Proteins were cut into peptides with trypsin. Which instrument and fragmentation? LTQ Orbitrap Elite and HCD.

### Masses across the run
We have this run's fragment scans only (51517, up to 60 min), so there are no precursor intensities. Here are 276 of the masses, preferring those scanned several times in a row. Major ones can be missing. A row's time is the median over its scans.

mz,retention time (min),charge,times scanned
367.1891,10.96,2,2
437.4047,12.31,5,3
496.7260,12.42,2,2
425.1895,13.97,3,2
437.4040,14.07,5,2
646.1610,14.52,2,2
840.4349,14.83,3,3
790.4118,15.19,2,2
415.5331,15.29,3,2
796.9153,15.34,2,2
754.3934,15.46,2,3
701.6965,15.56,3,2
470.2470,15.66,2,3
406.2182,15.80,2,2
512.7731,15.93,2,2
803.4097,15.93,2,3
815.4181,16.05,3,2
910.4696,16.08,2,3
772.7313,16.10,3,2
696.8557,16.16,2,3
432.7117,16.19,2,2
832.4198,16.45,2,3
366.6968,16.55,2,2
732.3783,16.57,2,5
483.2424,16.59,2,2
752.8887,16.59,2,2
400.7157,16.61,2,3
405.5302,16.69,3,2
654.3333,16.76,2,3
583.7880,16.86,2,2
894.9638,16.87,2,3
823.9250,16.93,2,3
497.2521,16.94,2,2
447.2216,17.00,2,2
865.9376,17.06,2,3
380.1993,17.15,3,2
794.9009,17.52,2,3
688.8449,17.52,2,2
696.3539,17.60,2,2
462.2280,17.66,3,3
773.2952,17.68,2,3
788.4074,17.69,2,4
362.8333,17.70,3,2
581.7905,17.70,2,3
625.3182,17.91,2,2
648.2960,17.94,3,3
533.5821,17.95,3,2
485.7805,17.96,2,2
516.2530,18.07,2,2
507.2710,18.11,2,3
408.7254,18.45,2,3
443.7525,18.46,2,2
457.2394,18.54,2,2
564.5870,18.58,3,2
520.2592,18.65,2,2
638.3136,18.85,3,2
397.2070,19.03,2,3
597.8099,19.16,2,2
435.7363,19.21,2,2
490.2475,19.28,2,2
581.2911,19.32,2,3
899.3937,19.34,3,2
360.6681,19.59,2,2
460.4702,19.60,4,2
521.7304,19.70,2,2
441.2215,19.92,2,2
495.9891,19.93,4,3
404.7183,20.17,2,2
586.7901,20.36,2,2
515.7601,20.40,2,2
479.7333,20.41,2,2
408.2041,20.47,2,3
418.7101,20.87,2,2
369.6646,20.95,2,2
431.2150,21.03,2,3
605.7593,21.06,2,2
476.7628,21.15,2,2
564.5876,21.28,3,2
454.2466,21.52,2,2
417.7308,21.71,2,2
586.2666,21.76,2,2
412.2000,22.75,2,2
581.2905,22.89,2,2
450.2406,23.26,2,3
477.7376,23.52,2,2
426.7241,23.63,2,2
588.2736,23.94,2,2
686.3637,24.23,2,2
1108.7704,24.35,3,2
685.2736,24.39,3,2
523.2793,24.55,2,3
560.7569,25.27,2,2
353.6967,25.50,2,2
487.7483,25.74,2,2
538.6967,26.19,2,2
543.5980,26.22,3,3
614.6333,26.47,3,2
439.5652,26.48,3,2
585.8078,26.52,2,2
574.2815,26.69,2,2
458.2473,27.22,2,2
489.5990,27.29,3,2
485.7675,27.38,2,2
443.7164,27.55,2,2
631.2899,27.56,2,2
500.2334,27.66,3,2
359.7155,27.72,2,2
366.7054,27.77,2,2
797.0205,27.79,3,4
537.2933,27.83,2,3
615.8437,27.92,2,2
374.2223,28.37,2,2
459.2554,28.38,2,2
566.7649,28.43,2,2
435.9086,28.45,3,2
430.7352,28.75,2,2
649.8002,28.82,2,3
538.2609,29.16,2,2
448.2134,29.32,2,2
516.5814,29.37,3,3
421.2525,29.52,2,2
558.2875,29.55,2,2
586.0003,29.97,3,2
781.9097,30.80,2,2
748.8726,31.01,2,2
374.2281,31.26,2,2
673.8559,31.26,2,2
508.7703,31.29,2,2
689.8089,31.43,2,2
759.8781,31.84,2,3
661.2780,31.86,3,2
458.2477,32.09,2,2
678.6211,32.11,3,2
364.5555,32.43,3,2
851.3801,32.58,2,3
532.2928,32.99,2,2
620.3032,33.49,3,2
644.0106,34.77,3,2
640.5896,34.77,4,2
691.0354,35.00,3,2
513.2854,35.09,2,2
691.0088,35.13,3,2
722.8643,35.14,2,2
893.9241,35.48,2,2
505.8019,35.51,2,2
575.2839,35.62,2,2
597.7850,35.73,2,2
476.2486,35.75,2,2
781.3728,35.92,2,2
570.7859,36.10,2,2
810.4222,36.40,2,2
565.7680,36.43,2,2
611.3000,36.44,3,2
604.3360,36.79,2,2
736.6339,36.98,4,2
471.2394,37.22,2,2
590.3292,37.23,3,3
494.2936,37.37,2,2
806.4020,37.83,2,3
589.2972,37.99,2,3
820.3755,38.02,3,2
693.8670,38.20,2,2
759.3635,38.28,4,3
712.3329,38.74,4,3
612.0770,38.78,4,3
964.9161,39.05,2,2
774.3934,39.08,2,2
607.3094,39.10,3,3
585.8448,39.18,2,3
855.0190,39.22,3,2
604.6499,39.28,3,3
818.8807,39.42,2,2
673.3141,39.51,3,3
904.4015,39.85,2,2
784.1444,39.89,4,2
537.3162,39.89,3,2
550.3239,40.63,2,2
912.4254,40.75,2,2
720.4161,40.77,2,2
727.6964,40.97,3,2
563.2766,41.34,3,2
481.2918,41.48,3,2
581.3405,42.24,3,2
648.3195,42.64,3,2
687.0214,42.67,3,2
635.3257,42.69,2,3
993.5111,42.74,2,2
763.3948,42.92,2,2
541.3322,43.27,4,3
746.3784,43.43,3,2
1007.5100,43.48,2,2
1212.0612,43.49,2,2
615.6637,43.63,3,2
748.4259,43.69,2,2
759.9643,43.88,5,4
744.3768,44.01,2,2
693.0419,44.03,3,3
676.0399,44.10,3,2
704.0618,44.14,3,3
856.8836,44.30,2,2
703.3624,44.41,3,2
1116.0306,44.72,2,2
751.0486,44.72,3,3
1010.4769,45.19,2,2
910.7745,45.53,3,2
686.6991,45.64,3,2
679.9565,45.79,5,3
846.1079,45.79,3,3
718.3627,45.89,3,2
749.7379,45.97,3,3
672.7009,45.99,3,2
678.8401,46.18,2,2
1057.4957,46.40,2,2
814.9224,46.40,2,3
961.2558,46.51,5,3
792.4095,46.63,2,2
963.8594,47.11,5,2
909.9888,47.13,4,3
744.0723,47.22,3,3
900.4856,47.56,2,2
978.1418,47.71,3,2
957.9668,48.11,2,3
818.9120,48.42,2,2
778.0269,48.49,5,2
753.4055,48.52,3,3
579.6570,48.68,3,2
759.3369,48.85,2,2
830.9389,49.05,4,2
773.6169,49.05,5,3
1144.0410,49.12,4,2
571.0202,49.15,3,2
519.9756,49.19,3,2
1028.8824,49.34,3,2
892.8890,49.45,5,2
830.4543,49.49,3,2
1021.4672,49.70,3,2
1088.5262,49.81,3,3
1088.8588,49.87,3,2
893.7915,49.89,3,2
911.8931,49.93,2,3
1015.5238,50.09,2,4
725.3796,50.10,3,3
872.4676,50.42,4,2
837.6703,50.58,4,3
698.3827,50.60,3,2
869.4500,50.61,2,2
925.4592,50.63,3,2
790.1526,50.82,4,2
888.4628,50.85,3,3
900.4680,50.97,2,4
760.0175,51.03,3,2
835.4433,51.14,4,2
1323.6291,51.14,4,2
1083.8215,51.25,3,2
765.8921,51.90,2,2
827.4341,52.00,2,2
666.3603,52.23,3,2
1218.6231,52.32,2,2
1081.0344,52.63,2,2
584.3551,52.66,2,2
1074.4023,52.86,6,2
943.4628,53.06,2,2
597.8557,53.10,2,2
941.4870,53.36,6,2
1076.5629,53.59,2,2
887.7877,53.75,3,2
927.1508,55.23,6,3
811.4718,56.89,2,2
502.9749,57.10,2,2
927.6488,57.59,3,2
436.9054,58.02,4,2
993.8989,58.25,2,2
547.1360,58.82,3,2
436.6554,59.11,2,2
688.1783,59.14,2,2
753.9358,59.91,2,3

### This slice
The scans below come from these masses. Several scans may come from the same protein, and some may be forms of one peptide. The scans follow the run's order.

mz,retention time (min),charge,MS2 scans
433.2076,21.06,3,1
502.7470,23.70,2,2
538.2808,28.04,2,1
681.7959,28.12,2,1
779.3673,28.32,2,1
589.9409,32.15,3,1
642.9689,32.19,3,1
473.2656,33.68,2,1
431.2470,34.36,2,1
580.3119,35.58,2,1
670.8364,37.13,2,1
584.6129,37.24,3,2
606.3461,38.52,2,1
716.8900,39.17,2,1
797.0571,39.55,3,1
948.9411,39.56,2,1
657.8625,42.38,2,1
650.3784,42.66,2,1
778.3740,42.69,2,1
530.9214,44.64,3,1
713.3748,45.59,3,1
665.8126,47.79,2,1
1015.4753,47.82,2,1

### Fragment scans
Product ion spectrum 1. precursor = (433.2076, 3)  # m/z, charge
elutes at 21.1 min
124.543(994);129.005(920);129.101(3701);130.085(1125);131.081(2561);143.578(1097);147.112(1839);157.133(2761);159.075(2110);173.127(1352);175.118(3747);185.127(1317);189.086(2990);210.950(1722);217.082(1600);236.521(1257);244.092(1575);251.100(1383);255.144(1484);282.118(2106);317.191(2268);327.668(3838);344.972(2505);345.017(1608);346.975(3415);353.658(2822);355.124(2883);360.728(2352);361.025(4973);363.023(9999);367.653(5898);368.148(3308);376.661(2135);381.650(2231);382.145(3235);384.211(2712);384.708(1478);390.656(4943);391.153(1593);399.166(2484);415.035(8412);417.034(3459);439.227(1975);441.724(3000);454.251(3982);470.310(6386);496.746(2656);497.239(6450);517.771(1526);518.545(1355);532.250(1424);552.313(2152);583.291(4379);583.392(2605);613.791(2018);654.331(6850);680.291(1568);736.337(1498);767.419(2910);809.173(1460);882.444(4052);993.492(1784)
Assigned peaks: 131.081 a2, 159.075 b2, 175.118 y1, 317.191 y3, 327.668 y6²⁺, 384.211 y7²⁺, 441.724 y8²⁺, 454.251 y4, 496.746 y9-H2O²⁺, 497.239 y9-NH3²⁺, 583.291 y5, 613.791 y11²⁺, 654.331 y6, 767.419 y7, 882.444 y8, 993.492 y9-NH3
Candidate sequences: {"ASEQDLAEHAAR": "99%"}

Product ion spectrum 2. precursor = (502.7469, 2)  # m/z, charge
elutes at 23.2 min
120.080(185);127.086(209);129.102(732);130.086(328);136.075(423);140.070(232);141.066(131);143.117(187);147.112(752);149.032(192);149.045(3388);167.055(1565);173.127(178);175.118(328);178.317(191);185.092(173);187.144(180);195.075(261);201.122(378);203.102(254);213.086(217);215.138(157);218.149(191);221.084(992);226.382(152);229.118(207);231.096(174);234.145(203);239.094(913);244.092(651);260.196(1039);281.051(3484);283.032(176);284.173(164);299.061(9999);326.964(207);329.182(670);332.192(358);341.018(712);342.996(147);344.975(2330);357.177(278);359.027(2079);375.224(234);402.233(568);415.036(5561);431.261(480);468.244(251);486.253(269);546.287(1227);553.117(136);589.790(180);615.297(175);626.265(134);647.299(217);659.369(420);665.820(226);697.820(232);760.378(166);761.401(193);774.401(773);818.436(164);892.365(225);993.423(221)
Assigned peaks: 129.102 y1-H2O, 130.086 y1-NH3, 147.112 y1, 201.122 y2-NH3, 203.102 a2, 213.086 b2-H2O, 218.149 y2, 231.096 b2, 332.192 y3, 431.261 y4, 546.287 y5, 659.369 y6, 774.401 y7
Candidate sequences: {"ETDLDVNAK": "90%"}

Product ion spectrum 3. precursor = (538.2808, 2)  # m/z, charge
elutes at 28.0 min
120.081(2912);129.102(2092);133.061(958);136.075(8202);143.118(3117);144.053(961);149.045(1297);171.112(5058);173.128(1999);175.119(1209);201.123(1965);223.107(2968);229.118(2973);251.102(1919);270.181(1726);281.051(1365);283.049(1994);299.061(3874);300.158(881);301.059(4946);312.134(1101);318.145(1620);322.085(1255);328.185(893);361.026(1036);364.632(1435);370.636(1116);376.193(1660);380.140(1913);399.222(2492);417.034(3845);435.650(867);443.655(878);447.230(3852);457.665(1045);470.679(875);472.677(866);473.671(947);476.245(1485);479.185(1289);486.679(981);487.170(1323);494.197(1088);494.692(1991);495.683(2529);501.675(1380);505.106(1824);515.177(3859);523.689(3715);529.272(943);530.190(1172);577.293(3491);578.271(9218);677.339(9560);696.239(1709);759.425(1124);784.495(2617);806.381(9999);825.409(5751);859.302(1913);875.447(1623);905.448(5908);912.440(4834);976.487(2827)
Assigned peaks: 143.118 a2, 171.112 b2, 175.119 y1, 270.181 b3, 300.158 int. AVE, 328.185 int. VEV, 376.193 y3, 399.222 b4, 447.230 y4, 529.272 prec-H2O²⁺, 578.271 y5, 677.339 y6, 806.381 y7, 905.448 y8, 976.487 y9
Candidate sequences: {"VAVEVMASNR": "99%"}

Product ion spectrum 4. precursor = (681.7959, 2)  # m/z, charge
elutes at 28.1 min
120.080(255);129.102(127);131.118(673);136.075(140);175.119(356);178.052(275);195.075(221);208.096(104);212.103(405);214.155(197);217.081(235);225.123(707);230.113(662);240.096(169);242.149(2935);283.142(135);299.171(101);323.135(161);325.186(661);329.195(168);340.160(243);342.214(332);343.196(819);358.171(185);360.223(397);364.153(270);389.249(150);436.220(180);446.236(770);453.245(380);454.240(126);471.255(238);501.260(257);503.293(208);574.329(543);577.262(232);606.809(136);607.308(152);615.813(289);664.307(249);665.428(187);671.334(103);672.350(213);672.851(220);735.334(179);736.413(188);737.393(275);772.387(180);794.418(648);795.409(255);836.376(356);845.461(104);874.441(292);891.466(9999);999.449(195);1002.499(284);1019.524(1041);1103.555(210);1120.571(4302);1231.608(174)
Assigned peaks: 120.080 F immonium, 129.102 y1-H2O, 136.075 Y immonium, 217.081 b2, 364.153 b3, 577.262 y5, 664.307 y6, 671.334 y7-CH4SO, 735.334 y7, 772.387 y8-CH4SO, 836.376 y8, 999.449 y9
Candidate sequences: {"TDFYTASPDAM[Oxidation]K": "90%"}
Further peaks fit a co-eluting peptide: IQTQPGYANTLR [z=2] - 175.119 y1, 242.149 b2, 343.196 b3, 389.249 y3, 471.255 b4, 503.293 y4, 574.329 y5, 737.393 y6, 794.418 y7, 891.466 y8, 1019.524 y9, 1120.571 y10

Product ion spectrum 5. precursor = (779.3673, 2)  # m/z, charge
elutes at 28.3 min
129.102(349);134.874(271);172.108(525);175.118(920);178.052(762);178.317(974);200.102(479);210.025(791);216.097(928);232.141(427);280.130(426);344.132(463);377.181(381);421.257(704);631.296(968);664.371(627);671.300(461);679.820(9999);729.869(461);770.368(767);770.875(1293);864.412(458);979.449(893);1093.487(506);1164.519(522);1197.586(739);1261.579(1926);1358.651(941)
Assigned peaks: 172.108 a2, 175.118 y1, 200.102 b2, 280.130 b3-NH3, 377.181 b4-NH3, 421.257 y3, 631.296 y11²⁺, 671.300 y12-NH3²⁺, 679.820 y12²⁺, 770.368 prec-H2O²⁺, 770.875 prec-H2O²⁺ isotope, 864.412 y7, 979.449 y8, 1093.487 y9, 1164.519 y10, 1261.579 y11, 1358.651 y12
Candidate sequences: {"QAPPANDEQADFVR": "99%"}

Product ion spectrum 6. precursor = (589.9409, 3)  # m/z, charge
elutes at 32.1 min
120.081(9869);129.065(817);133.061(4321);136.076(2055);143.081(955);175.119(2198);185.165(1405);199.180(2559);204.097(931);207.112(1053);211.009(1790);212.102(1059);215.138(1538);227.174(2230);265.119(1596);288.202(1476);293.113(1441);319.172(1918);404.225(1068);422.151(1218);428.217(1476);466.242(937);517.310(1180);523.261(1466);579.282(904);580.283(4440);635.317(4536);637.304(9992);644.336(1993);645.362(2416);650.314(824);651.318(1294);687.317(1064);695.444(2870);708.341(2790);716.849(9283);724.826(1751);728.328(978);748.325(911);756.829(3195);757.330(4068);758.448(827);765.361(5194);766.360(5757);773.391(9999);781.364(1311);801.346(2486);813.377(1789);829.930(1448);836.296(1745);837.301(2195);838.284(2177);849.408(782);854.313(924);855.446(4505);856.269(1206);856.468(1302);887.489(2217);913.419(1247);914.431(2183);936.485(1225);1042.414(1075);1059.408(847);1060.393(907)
Assigned peaks: 120.081 F immonium, 136.076 Y immonium, 143.081 b2, 175.119 y1, 288.202 y2, 428.217 b8²⁺, 651.318 y5, 728.328 y11²⁺, 748.325 y6-H2O, 756.829 y12²⁺, 757.330 y12²⁺ isotope, 813.377 y13²⁺, 913.419 y7
Candidate sequences: {"AALGYNHQFDDM[Oxidation]TLR": "99%"}

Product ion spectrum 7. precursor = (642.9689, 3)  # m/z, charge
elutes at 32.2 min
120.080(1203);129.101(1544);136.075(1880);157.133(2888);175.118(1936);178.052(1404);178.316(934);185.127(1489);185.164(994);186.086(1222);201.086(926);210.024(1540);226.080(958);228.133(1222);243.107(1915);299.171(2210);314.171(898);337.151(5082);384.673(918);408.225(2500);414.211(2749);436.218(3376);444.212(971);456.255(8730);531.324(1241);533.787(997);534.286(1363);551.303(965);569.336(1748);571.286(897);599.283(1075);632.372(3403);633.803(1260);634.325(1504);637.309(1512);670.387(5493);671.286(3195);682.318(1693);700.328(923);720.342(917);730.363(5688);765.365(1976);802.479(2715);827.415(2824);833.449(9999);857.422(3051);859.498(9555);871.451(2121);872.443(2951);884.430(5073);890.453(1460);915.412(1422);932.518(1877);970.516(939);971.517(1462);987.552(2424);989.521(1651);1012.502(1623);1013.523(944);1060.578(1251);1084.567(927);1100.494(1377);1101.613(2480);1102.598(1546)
Assigned peaks: 120.080 F immonium, 136.075 Y immonium, 175.118 y1, 384.673 b7²⁺, 414.211 y7²⁺, 571.286 y10-H2O²⁺, 599.283 b11²⁺, 671.286 b6, 730.363 y6, 827.415 y7, 884.430 y8, 915.412 b8, 1012.502 y9, 1100.494 b10
Candidate sequences: {"YGQHGQPFQGPPGWQSR": "90%"}

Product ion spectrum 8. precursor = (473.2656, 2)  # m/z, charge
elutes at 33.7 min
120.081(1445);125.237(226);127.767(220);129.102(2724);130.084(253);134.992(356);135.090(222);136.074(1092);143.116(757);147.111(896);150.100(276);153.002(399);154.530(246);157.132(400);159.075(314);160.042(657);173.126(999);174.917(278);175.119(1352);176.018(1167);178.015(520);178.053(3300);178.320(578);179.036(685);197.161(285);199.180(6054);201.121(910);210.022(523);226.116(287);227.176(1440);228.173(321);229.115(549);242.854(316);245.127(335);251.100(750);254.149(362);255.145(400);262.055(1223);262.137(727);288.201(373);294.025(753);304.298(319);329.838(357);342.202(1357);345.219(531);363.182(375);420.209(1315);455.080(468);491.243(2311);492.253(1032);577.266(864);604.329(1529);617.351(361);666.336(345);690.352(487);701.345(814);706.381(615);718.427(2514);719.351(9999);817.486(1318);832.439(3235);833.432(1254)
Assigned peaks: 129.102 y1-H2O, 130.084 y1-NH3, 147.111 y1, 159.075 int. GT, 199.180 a2, 201.121 int. LD-CO, 227.176 b2, 229.115 int. LD, 262.137 y2, 342.202 b3, 363.182 y3, 420.209 y4, 491.243 y5, 604.329 y6, 701.345 y7-H2O, 719.351 y7, 832.439 y8
Candidate sequences: {"LLDLAGTDK": "99%"}

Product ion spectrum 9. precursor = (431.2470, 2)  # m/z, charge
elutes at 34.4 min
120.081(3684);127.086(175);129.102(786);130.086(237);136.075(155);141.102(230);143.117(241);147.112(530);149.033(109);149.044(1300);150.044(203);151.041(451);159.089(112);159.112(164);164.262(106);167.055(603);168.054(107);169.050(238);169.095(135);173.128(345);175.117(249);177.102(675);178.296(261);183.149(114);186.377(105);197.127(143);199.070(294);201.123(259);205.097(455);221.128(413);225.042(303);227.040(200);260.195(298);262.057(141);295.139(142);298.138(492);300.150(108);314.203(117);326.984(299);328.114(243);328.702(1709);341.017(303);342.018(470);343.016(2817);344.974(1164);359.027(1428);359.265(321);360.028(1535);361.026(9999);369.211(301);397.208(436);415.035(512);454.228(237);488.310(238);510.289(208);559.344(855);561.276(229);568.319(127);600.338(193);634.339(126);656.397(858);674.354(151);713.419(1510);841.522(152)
Assigned peaks: 120.081 F immonium, 129.102 y1-H2O, 130.086 y1-NH3, 147.112 y1, 177.102 a2, 205.097 b2, 260.195 y2, 298.138 int. PAE, 328.702 y6²⁺, 359.265 y3, 397.208 int. PAEV, 488.310 y4, 510.289 int. PAEVL, 559.344 y5, 656.397 y6, 713.419 y7
Candidate sequences: {"FGPAEVLK with an M+1 precursor": "99%"}

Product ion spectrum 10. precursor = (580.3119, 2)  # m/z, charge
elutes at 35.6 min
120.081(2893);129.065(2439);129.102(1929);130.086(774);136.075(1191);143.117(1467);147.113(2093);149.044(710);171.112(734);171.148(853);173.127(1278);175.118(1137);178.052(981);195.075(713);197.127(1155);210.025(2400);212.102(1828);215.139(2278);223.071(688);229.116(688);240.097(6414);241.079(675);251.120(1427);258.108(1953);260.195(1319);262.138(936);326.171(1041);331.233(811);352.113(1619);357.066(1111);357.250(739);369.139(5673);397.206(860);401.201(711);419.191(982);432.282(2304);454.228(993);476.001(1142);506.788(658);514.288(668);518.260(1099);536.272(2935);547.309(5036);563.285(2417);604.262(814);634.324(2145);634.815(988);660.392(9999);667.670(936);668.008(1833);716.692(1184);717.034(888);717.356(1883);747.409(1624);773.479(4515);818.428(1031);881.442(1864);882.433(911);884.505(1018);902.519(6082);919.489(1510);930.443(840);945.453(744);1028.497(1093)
Assigned peaks: 129.102 y1-H2O, 130.086 y1-NH3, 147.113 y1, 229.116 int. LD, 240.097 b2-H2O, 241.079 b2-NH3, 258.108 b2, 260.195 y2, 331.233 y3, 369.139 b3-H2O, 401.201 int. LDTA, 432.282 y4, 506.788 y9-H2O²⁺, 547.309 y5, 660.392 y6, 773.479 y7, 884.505 y8-H2O, 902.519 y8
Candidate sequences: {"EQEILDTALK": "99%"}
Further peaks fit a co-eluting peptide: EITALAPSTMK [z=2] - 563.285 y5, 634.324 y6, 747.409 y7, 919.489 y9

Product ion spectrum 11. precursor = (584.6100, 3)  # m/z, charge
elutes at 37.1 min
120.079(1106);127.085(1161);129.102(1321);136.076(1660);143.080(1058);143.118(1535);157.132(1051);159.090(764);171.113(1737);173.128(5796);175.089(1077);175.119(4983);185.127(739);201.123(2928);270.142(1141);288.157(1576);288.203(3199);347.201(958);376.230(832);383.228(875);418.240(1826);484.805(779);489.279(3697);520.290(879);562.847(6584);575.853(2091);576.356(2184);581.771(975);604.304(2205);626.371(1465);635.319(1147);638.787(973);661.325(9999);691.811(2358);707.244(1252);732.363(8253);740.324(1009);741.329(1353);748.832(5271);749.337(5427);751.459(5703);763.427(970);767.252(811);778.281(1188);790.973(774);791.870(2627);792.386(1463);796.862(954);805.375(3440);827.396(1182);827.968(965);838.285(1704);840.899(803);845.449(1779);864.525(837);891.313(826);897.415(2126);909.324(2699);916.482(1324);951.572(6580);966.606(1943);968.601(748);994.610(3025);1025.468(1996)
Compared with scan 6, the neutral mass is about 15.99 Da lighter. Recurring here: scan 6's b2, y1 and y2. Shifted by that mass, divided by the ion's charge: that scan's y5 to 635.319, y7 to 897.415, y12²⁺ to 748.832, y13²⁺ to 805.375.
Assigned peaks: 120.079 F immonium, 136.076 Y immonium, 143.080 b2, 175.119 y1, 288.203 y2, 520.290 y4, 581.771 y9²⁺, 635.319 y5, 638.787 y10²⁺, 740.324 y12-NH3²⁺, 748.832 y12²⁺, 749.337 y12²⁺ isotope, 796.862 y13-NH3²⁺, 805.375 y13²⁺, 840.899 y14²⁺, 897.415 y7, 1025.468 y8
Candidate sequences: {"AALGYNHQFDDMTLR": "99%"}

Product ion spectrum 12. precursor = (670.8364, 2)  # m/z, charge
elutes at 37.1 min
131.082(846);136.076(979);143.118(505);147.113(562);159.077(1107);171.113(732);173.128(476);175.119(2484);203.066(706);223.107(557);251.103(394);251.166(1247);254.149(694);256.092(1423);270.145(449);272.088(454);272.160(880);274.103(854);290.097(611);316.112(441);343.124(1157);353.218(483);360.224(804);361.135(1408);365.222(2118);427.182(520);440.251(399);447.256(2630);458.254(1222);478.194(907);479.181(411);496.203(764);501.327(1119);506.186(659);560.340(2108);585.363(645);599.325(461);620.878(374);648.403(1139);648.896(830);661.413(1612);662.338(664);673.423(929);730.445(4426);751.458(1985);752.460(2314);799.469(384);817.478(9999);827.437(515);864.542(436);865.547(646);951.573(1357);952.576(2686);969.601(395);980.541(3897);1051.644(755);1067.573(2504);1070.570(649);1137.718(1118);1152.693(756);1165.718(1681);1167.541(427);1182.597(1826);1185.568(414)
Assigned peaks: 131.082 a2, 136.076 Y immonium, 143.118 int. GL-CO, 147.113 y1, 159.077 b2, 171.113 int. GL, 203.066 int. SD, 223.107 int. SY-CO, 251.103 int. SY, 256.092 b3-H2O, 272.088 int. SDS-H2O, 274.103 b3, 290.097 int. SDS, 343.124 b4-H2O, 360.224 y3, 361.135 b4, 447.256 y4, 506.186 b5-H2O, 560.340 y5, 673.423 y6, 730.445 y7, 799.469 y8-H2O, 817.478 y8, 980.541 y9, 1067.573 y10, 1182.597 y11
Candidate sequences: {"ASDSYSGLLSNVK": "99%"}

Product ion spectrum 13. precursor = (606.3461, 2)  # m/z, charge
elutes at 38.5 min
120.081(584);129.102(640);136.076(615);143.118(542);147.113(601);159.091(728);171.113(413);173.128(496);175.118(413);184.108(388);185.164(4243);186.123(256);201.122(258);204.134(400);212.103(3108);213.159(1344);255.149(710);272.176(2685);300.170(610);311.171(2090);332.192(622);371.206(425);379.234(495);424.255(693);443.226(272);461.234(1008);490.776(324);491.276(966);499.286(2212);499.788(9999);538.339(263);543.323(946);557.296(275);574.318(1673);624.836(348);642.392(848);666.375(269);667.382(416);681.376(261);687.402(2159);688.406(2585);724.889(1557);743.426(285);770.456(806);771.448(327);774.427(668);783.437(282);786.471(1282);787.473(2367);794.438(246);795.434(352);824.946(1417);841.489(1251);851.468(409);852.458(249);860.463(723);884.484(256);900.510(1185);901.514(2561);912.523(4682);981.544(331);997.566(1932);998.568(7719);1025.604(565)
Assigned peaks: 159.091 W immonium, 175.118 y1, 272.176 a2, 300.170 b2, 371.206 b3, 543.323 y5, 642.392 y6, 770.456 y7, 841.489 y8, 912.523 y9, 1025.604 y10
Candidate sequences: {"WIAAQVGPTLR": "99%"}
Further peaks fit a co-eluting peptide: IVPNVLLEQGK [z=2] - 147.113 y1, 204.134 y2, 213.159 b2, 332.192 y3, 424.255 b4, 461.234 y4, 574.318 y5, 687.402 y6, 786.471 y7, 900.510 y8, 997.566 y9

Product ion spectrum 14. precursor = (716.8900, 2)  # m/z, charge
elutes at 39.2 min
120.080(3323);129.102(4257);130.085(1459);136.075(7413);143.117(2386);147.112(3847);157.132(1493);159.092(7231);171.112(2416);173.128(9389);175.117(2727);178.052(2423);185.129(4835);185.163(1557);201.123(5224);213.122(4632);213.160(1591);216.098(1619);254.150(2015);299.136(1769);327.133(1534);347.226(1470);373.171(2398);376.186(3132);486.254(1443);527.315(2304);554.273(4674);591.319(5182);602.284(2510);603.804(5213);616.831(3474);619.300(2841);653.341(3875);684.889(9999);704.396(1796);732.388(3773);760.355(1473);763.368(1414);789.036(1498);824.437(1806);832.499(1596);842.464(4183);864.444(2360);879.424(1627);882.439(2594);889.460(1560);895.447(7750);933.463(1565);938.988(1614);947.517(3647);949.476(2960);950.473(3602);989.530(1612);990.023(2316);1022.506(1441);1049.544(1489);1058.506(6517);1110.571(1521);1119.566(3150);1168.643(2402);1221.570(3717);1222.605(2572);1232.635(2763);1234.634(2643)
Assigned peaks: 129.102 y1-H2O, 130.085 y1-NH3, 147.112 y1, 173.128 a2, 201.123 b2, 347.226 y3, 373.171 b4, 486.254 b5, 527.315 y5-CH4SO, 591.319 y5, 616.831 y11²⁺, 684.889 prec-CH4SO²⁺, 704.396 y6, 824.437 b8-H2O, 832.499 y7, 842.464 b8, 947.517 y8, 1232.635 y11
Candidate sequences: {"SLGDLDKLPM[Oxidation]SLK": "99%"}

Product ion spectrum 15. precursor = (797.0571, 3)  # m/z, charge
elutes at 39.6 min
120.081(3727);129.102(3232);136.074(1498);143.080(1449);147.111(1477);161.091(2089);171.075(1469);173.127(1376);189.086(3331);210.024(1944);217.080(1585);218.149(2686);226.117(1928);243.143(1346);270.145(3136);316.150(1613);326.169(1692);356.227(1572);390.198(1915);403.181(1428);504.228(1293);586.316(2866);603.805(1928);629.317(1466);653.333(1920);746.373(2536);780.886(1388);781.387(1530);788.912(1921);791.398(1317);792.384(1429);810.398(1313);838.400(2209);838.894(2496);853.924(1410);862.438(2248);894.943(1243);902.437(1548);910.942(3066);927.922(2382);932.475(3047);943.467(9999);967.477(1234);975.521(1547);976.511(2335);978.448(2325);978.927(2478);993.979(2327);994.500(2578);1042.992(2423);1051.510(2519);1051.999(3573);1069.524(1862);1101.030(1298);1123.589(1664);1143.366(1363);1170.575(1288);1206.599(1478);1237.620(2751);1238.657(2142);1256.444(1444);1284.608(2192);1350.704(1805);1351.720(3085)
Assigned peaks: 129.102 y1-H2O, 136.074 Y immonium, 147.111 y1, 161.091 a2, 171.075 b2-H2O, 189.086 b2, 217.080 int. DT, 218.149 y2, 270.145 b3-H2O, 316.150 y3-NH3, 326.169 int. PID, 390.198 y4, 403.181 b4, 504.228 b5, 586.316 y6, 780.886 y15²⁺, 781.387 y15²⁺ isotope, 838.400 y16²⁺, 838.894 y16²⁺ isotope, 894.943 y17²⁺, 902.437 b17²⁺, 932.475 y10, 943.467 y18²⁺, 993.979 y19²⁺, 1042.992 y20-NH3²⁺, 1051.510 y20²⁺, 1069.524 y11, 1101.030 y21²⁺, 1170.575 y12, 1284.608 y13
Candidate sequences: {"STVDTPIDYLNTHGTSTPVGDAK": "99%"}

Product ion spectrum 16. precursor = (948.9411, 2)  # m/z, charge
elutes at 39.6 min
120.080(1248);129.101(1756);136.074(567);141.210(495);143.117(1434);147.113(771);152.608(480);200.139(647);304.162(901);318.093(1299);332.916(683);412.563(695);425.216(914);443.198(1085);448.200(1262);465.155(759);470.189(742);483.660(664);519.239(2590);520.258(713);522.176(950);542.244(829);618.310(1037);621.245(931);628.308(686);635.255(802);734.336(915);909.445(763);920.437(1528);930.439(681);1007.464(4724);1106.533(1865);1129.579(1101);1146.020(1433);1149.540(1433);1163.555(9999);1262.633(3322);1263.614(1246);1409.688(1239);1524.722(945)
Assigned peaks: 120.080 F immonium, 129.101 y1-H2O, 143.117 a2, 147.113 y1, 318.093 int. SDD, 448.200 y4, 470.189 b5-H2O, 519.239 y5, 618.310 y6, 734.336 b7, 920.437 y9, 1007.464 y10, 1106.533 y11, 1163.555 y12, 1262.633 y13, 1409.688 y14, 1524.722 y15
Candidate sequences: {"GISDDFVGVSNSTVADADK": "99%"}

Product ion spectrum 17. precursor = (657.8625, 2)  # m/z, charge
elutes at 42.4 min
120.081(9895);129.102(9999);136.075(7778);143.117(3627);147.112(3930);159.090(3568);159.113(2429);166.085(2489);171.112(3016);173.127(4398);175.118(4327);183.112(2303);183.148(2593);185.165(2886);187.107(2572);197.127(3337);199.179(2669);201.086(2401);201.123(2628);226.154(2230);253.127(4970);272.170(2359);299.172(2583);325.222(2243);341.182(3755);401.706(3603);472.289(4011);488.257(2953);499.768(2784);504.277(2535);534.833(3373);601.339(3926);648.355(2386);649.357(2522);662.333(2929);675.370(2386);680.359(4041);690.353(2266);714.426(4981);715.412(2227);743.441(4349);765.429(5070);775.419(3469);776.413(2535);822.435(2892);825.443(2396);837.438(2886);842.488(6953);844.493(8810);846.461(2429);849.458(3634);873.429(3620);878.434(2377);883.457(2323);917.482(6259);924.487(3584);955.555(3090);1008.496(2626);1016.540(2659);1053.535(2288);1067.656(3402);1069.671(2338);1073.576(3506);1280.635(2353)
Assigned peaks: 175.118 y1, 299.172 b4, 499.768 y10-H2O²⁺, 649.357 prec-NH3²⁺, 662.333 y6, 775.419 y7, 846.461 y8, 917.482 y9, 1016.540 y10, 1073.576 y11
Candidate sequences: {"AAVGVAALAVEGMR": "90%"}

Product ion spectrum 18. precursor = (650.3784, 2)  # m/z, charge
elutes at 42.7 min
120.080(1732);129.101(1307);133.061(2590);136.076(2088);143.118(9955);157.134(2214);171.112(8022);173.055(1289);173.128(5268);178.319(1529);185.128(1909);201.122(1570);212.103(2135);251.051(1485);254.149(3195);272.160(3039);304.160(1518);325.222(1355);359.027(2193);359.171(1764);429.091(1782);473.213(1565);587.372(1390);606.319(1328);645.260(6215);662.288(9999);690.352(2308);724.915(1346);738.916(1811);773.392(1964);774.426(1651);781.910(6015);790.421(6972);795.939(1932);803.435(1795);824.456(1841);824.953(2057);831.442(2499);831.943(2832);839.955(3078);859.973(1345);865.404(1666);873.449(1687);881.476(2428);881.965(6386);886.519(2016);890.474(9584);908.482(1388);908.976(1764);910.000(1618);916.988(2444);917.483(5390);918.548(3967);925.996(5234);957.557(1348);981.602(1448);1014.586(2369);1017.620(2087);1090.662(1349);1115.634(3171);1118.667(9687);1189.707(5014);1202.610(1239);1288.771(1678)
Assigned peaks: 129.101 y1-H2O, 157.134 a2, 185.128 b2, 587.372 y5, 886.519 y8, 957.557 y9, 1014.586 y10, 1115.634 y11
Candidate sequences: {"IATGADAILIDVK": "90%"}

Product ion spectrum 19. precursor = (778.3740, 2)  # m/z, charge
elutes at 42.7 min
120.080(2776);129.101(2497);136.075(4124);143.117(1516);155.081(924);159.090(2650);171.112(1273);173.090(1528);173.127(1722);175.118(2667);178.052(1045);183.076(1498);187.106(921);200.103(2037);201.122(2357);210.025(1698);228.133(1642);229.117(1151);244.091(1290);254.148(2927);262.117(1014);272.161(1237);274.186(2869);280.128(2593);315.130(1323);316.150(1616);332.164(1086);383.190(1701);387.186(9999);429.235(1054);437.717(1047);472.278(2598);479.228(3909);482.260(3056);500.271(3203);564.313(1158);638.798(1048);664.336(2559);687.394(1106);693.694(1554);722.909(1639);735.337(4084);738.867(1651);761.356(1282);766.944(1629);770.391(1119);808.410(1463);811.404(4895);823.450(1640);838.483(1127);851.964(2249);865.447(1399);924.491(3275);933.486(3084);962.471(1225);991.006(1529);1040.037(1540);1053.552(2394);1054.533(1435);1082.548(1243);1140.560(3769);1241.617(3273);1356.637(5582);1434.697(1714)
Assigned peaks: 120.080 F immonium, 175.118 y1, 183.076 b2-NH3, 200.103 b2, 274.186 y2, 315.130 b3, 664.336 y5, 811.404 y6, 924.491 y7, 1053.552 y8, 1140.560 y9, 1241.617 y10, 1356.637 y11
Candidate sequences: {"AQDTSELFFQDVR": "99%"}

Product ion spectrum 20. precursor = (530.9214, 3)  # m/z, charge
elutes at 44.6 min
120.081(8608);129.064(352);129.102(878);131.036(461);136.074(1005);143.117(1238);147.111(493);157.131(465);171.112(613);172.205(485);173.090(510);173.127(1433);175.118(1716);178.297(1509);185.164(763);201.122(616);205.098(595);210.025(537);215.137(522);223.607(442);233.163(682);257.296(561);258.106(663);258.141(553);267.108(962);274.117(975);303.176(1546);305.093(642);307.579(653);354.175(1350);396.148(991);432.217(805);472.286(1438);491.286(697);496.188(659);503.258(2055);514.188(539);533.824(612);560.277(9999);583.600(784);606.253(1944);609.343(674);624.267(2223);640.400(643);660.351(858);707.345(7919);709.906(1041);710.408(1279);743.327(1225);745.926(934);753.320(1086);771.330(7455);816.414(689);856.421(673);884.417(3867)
Assigned peaks: 120.081 F immonium, 129.064 int. GA, 175.118 y1, 205.098 int. FG, 258.106 int. EQ, 267.108 b2, 303.176 y2, 354.175 y6²⁺, 396.148 b3, 432.217 y3, 503.258 y4, 560.277 y5, 606.253 b5-H2O, 624.267 b5, 707.345 y6, 753.320 b6-H2O, 771.330 b6, 856.421 a7, 884.417 b7
Candidate sequences: {"EHELDFLFGAEQR": "99%"}

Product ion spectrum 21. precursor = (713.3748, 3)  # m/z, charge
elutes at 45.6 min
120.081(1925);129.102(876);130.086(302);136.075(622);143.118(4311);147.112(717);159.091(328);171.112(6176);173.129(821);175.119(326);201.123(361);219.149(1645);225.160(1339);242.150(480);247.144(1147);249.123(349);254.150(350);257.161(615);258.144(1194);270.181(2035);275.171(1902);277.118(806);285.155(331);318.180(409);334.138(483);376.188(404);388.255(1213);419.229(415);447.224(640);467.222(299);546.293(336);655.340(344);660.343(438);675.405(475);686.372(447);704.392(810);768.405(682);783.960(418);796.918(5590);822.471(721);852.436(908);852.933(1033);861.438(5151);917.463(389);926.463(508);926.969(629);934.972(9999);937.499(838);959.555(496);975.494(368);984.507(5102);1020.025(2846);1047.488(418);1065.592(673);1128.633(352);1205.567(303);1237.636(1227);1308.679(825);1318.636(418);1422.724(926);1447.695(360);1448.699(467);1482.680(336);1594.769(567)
Assigned peaks: 120.081 F immonium, 129.102 y1-H2O, 130.086 y1-NH3, 143.118 a2, 147.112 y1, 171.112 b2, 173.129 int. SI-CO, 201.123 int. SI, 219.149 int. VF-CO, 242.150 int. IQ, 247.144 int. VF, 249.123 int. FE-CO, 257.161 y2-H2O, 258.144 y2-NH3, 270.181 b3, 275.171 y2, 277.118 int. FE, 285.155 int. GLN, 318.180 int. AVF, 334.138 int. FEG, 376.188 int. VFE, 388.255 y3, 447.224 int. AVFE, 546.293 b5, 675.405 y6, 768.405 y14²⁺, 796.918 y15²⁺, 822.471 y7, 852.436 y16-H2O²⁺, 852.933 y16-H2O²⁺ isotope, 861.438 y16²⁺, 926.463 y17-NH3²⁺, 926.969 y17-NH3²⁺ isotope, 934.972 y17²⁺, 937.499 y8, 975.494 y18-H2O²⁺, 984.507 y18²⁺, 1020.025 y19²⁺, 1065.592 y9, 1237.636 y11, 1308.679 y12, 1422.724 y13
Candidate sequences: {"VAVFEGLNAGDKDFSSIIQK": "99%"}

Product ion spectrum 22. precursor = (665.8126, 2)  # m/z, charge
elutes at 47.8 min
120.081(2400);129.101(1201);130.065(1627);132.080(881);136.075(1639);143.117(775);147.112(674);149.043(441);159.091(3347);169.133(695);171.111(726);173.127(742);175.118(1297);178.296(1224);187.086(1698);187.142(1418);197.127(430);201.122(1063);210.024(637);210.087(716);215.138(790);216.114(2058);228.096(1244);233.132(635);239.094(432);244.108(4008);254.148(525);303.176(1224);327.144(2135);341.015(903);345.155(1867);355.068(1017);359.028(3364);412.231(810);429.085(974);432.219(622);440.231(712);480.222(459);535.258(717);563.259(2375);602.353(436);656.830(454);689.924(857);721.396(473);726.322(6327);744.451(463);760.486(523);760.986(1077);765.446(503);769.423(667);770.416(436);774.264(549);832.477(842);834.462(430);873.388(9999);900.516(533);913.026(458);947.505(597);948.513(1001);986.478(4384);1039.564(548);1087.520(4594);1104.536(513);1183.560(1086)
Assigned peaks: 120.081 F immonium, 136.075 Y immonium, 159.091 W immonium, 175.118 y1, 187.142 int. TL-CO, 197.127 int. TL-H2O, 215.138 int. TL, 216.114 a2, 244.108 b2, 303.176 y2, 327.144 b3-H2O, 345.155 b3, 432.219 y3, 440.231 b4-H2O, 535.258 y8-H2O²⁺, 563.259 y4, 726.322 y5, 873.388 y6, 986.478 y7, 1087.520 y8
Candidate sequences: {"GWTLFYMEQR": "99%"}

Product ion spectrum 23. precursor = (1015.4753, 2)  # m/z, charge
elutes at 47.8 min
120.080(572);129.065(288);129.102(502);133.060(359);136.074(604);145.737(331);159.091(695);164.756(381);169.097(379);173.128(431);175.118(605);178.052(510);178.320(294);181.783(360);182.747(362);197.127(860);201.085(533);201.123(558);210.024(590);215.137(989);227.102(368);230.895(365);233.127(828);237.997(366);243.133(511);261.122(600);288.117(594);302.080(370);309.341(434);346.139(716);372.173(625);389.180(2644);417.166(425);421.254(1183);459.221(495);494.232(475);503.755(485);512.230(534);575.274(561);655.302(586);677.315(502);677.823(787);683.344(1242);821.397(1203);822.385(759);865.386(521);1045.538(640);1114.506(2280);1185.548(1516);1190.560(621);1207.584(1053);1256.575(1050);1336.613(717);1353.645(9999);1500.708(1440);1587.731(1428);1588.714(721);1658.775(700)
Assigned peaks: 120.080 F immonium, 169.097 int. PA, 175.118 y1, 201.085 int. EA, 215.137 a2, 243.133 b2, 288.117 int. EAS, 372.173 b3, 421.254 y3, 512.230 b5-H2O, 677.315 b6, 683.344 y5, 1114.506 y9, 1185.548 y10, 1256.575 y11, 1336.613 y12-NH3, 1353.645 y12, 1500.708 y13, 1587.731 y14, 1658.775 y15
Candidate sequences: {"EIEASFPAASQTDFDFVR": "99%"}

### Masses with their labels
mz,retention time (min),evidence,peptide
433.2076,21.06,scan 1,ASEQDLAEHAAR
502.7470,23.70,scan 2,ETDLDVNAK
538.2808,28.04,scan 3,VAVEVMASNR
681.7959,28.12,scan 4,TDFYTASPDAM[Oxidation]K
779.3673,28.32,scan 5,QAPPANDEQADFVR
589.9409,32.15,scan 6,AALGYNHQFDDM[Oxidation]TLR
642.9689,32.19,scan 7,YGQHGQPFQGPPGWQSR
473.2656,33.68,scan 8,LLDLAGTDK
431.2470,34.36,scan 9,FGPAEVLK with an M+1 precursor
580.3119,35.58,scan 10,EQEILDTALK
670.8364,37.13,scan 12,ASDSYSGLLSNVK
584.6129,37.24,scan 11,AALGYNHQFDDMTLR
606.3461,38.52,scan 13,WIAAQVGPTLR
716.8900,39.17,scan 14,SLGDLDKLPM[Oxidation]SLK
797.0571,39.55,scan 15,STVDTPIDYLNTHGTSTPVGDAK
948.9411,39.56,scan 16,GISDDFVGVSNSTVADADK
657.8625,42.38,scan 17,AAVGVAALAVEGMR
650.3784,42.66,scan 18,IATGADAILIDVK
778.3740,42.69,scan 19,AQDTSELFFQDVR
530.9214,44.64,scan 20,EHELDFLFGAEQR
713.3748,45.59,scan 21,VAVFEGLNAGDKDFSSIIQK
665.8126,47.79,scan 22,GWTLFYMEQR
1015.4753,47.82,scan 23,EIEASFPAASQTDFDFVR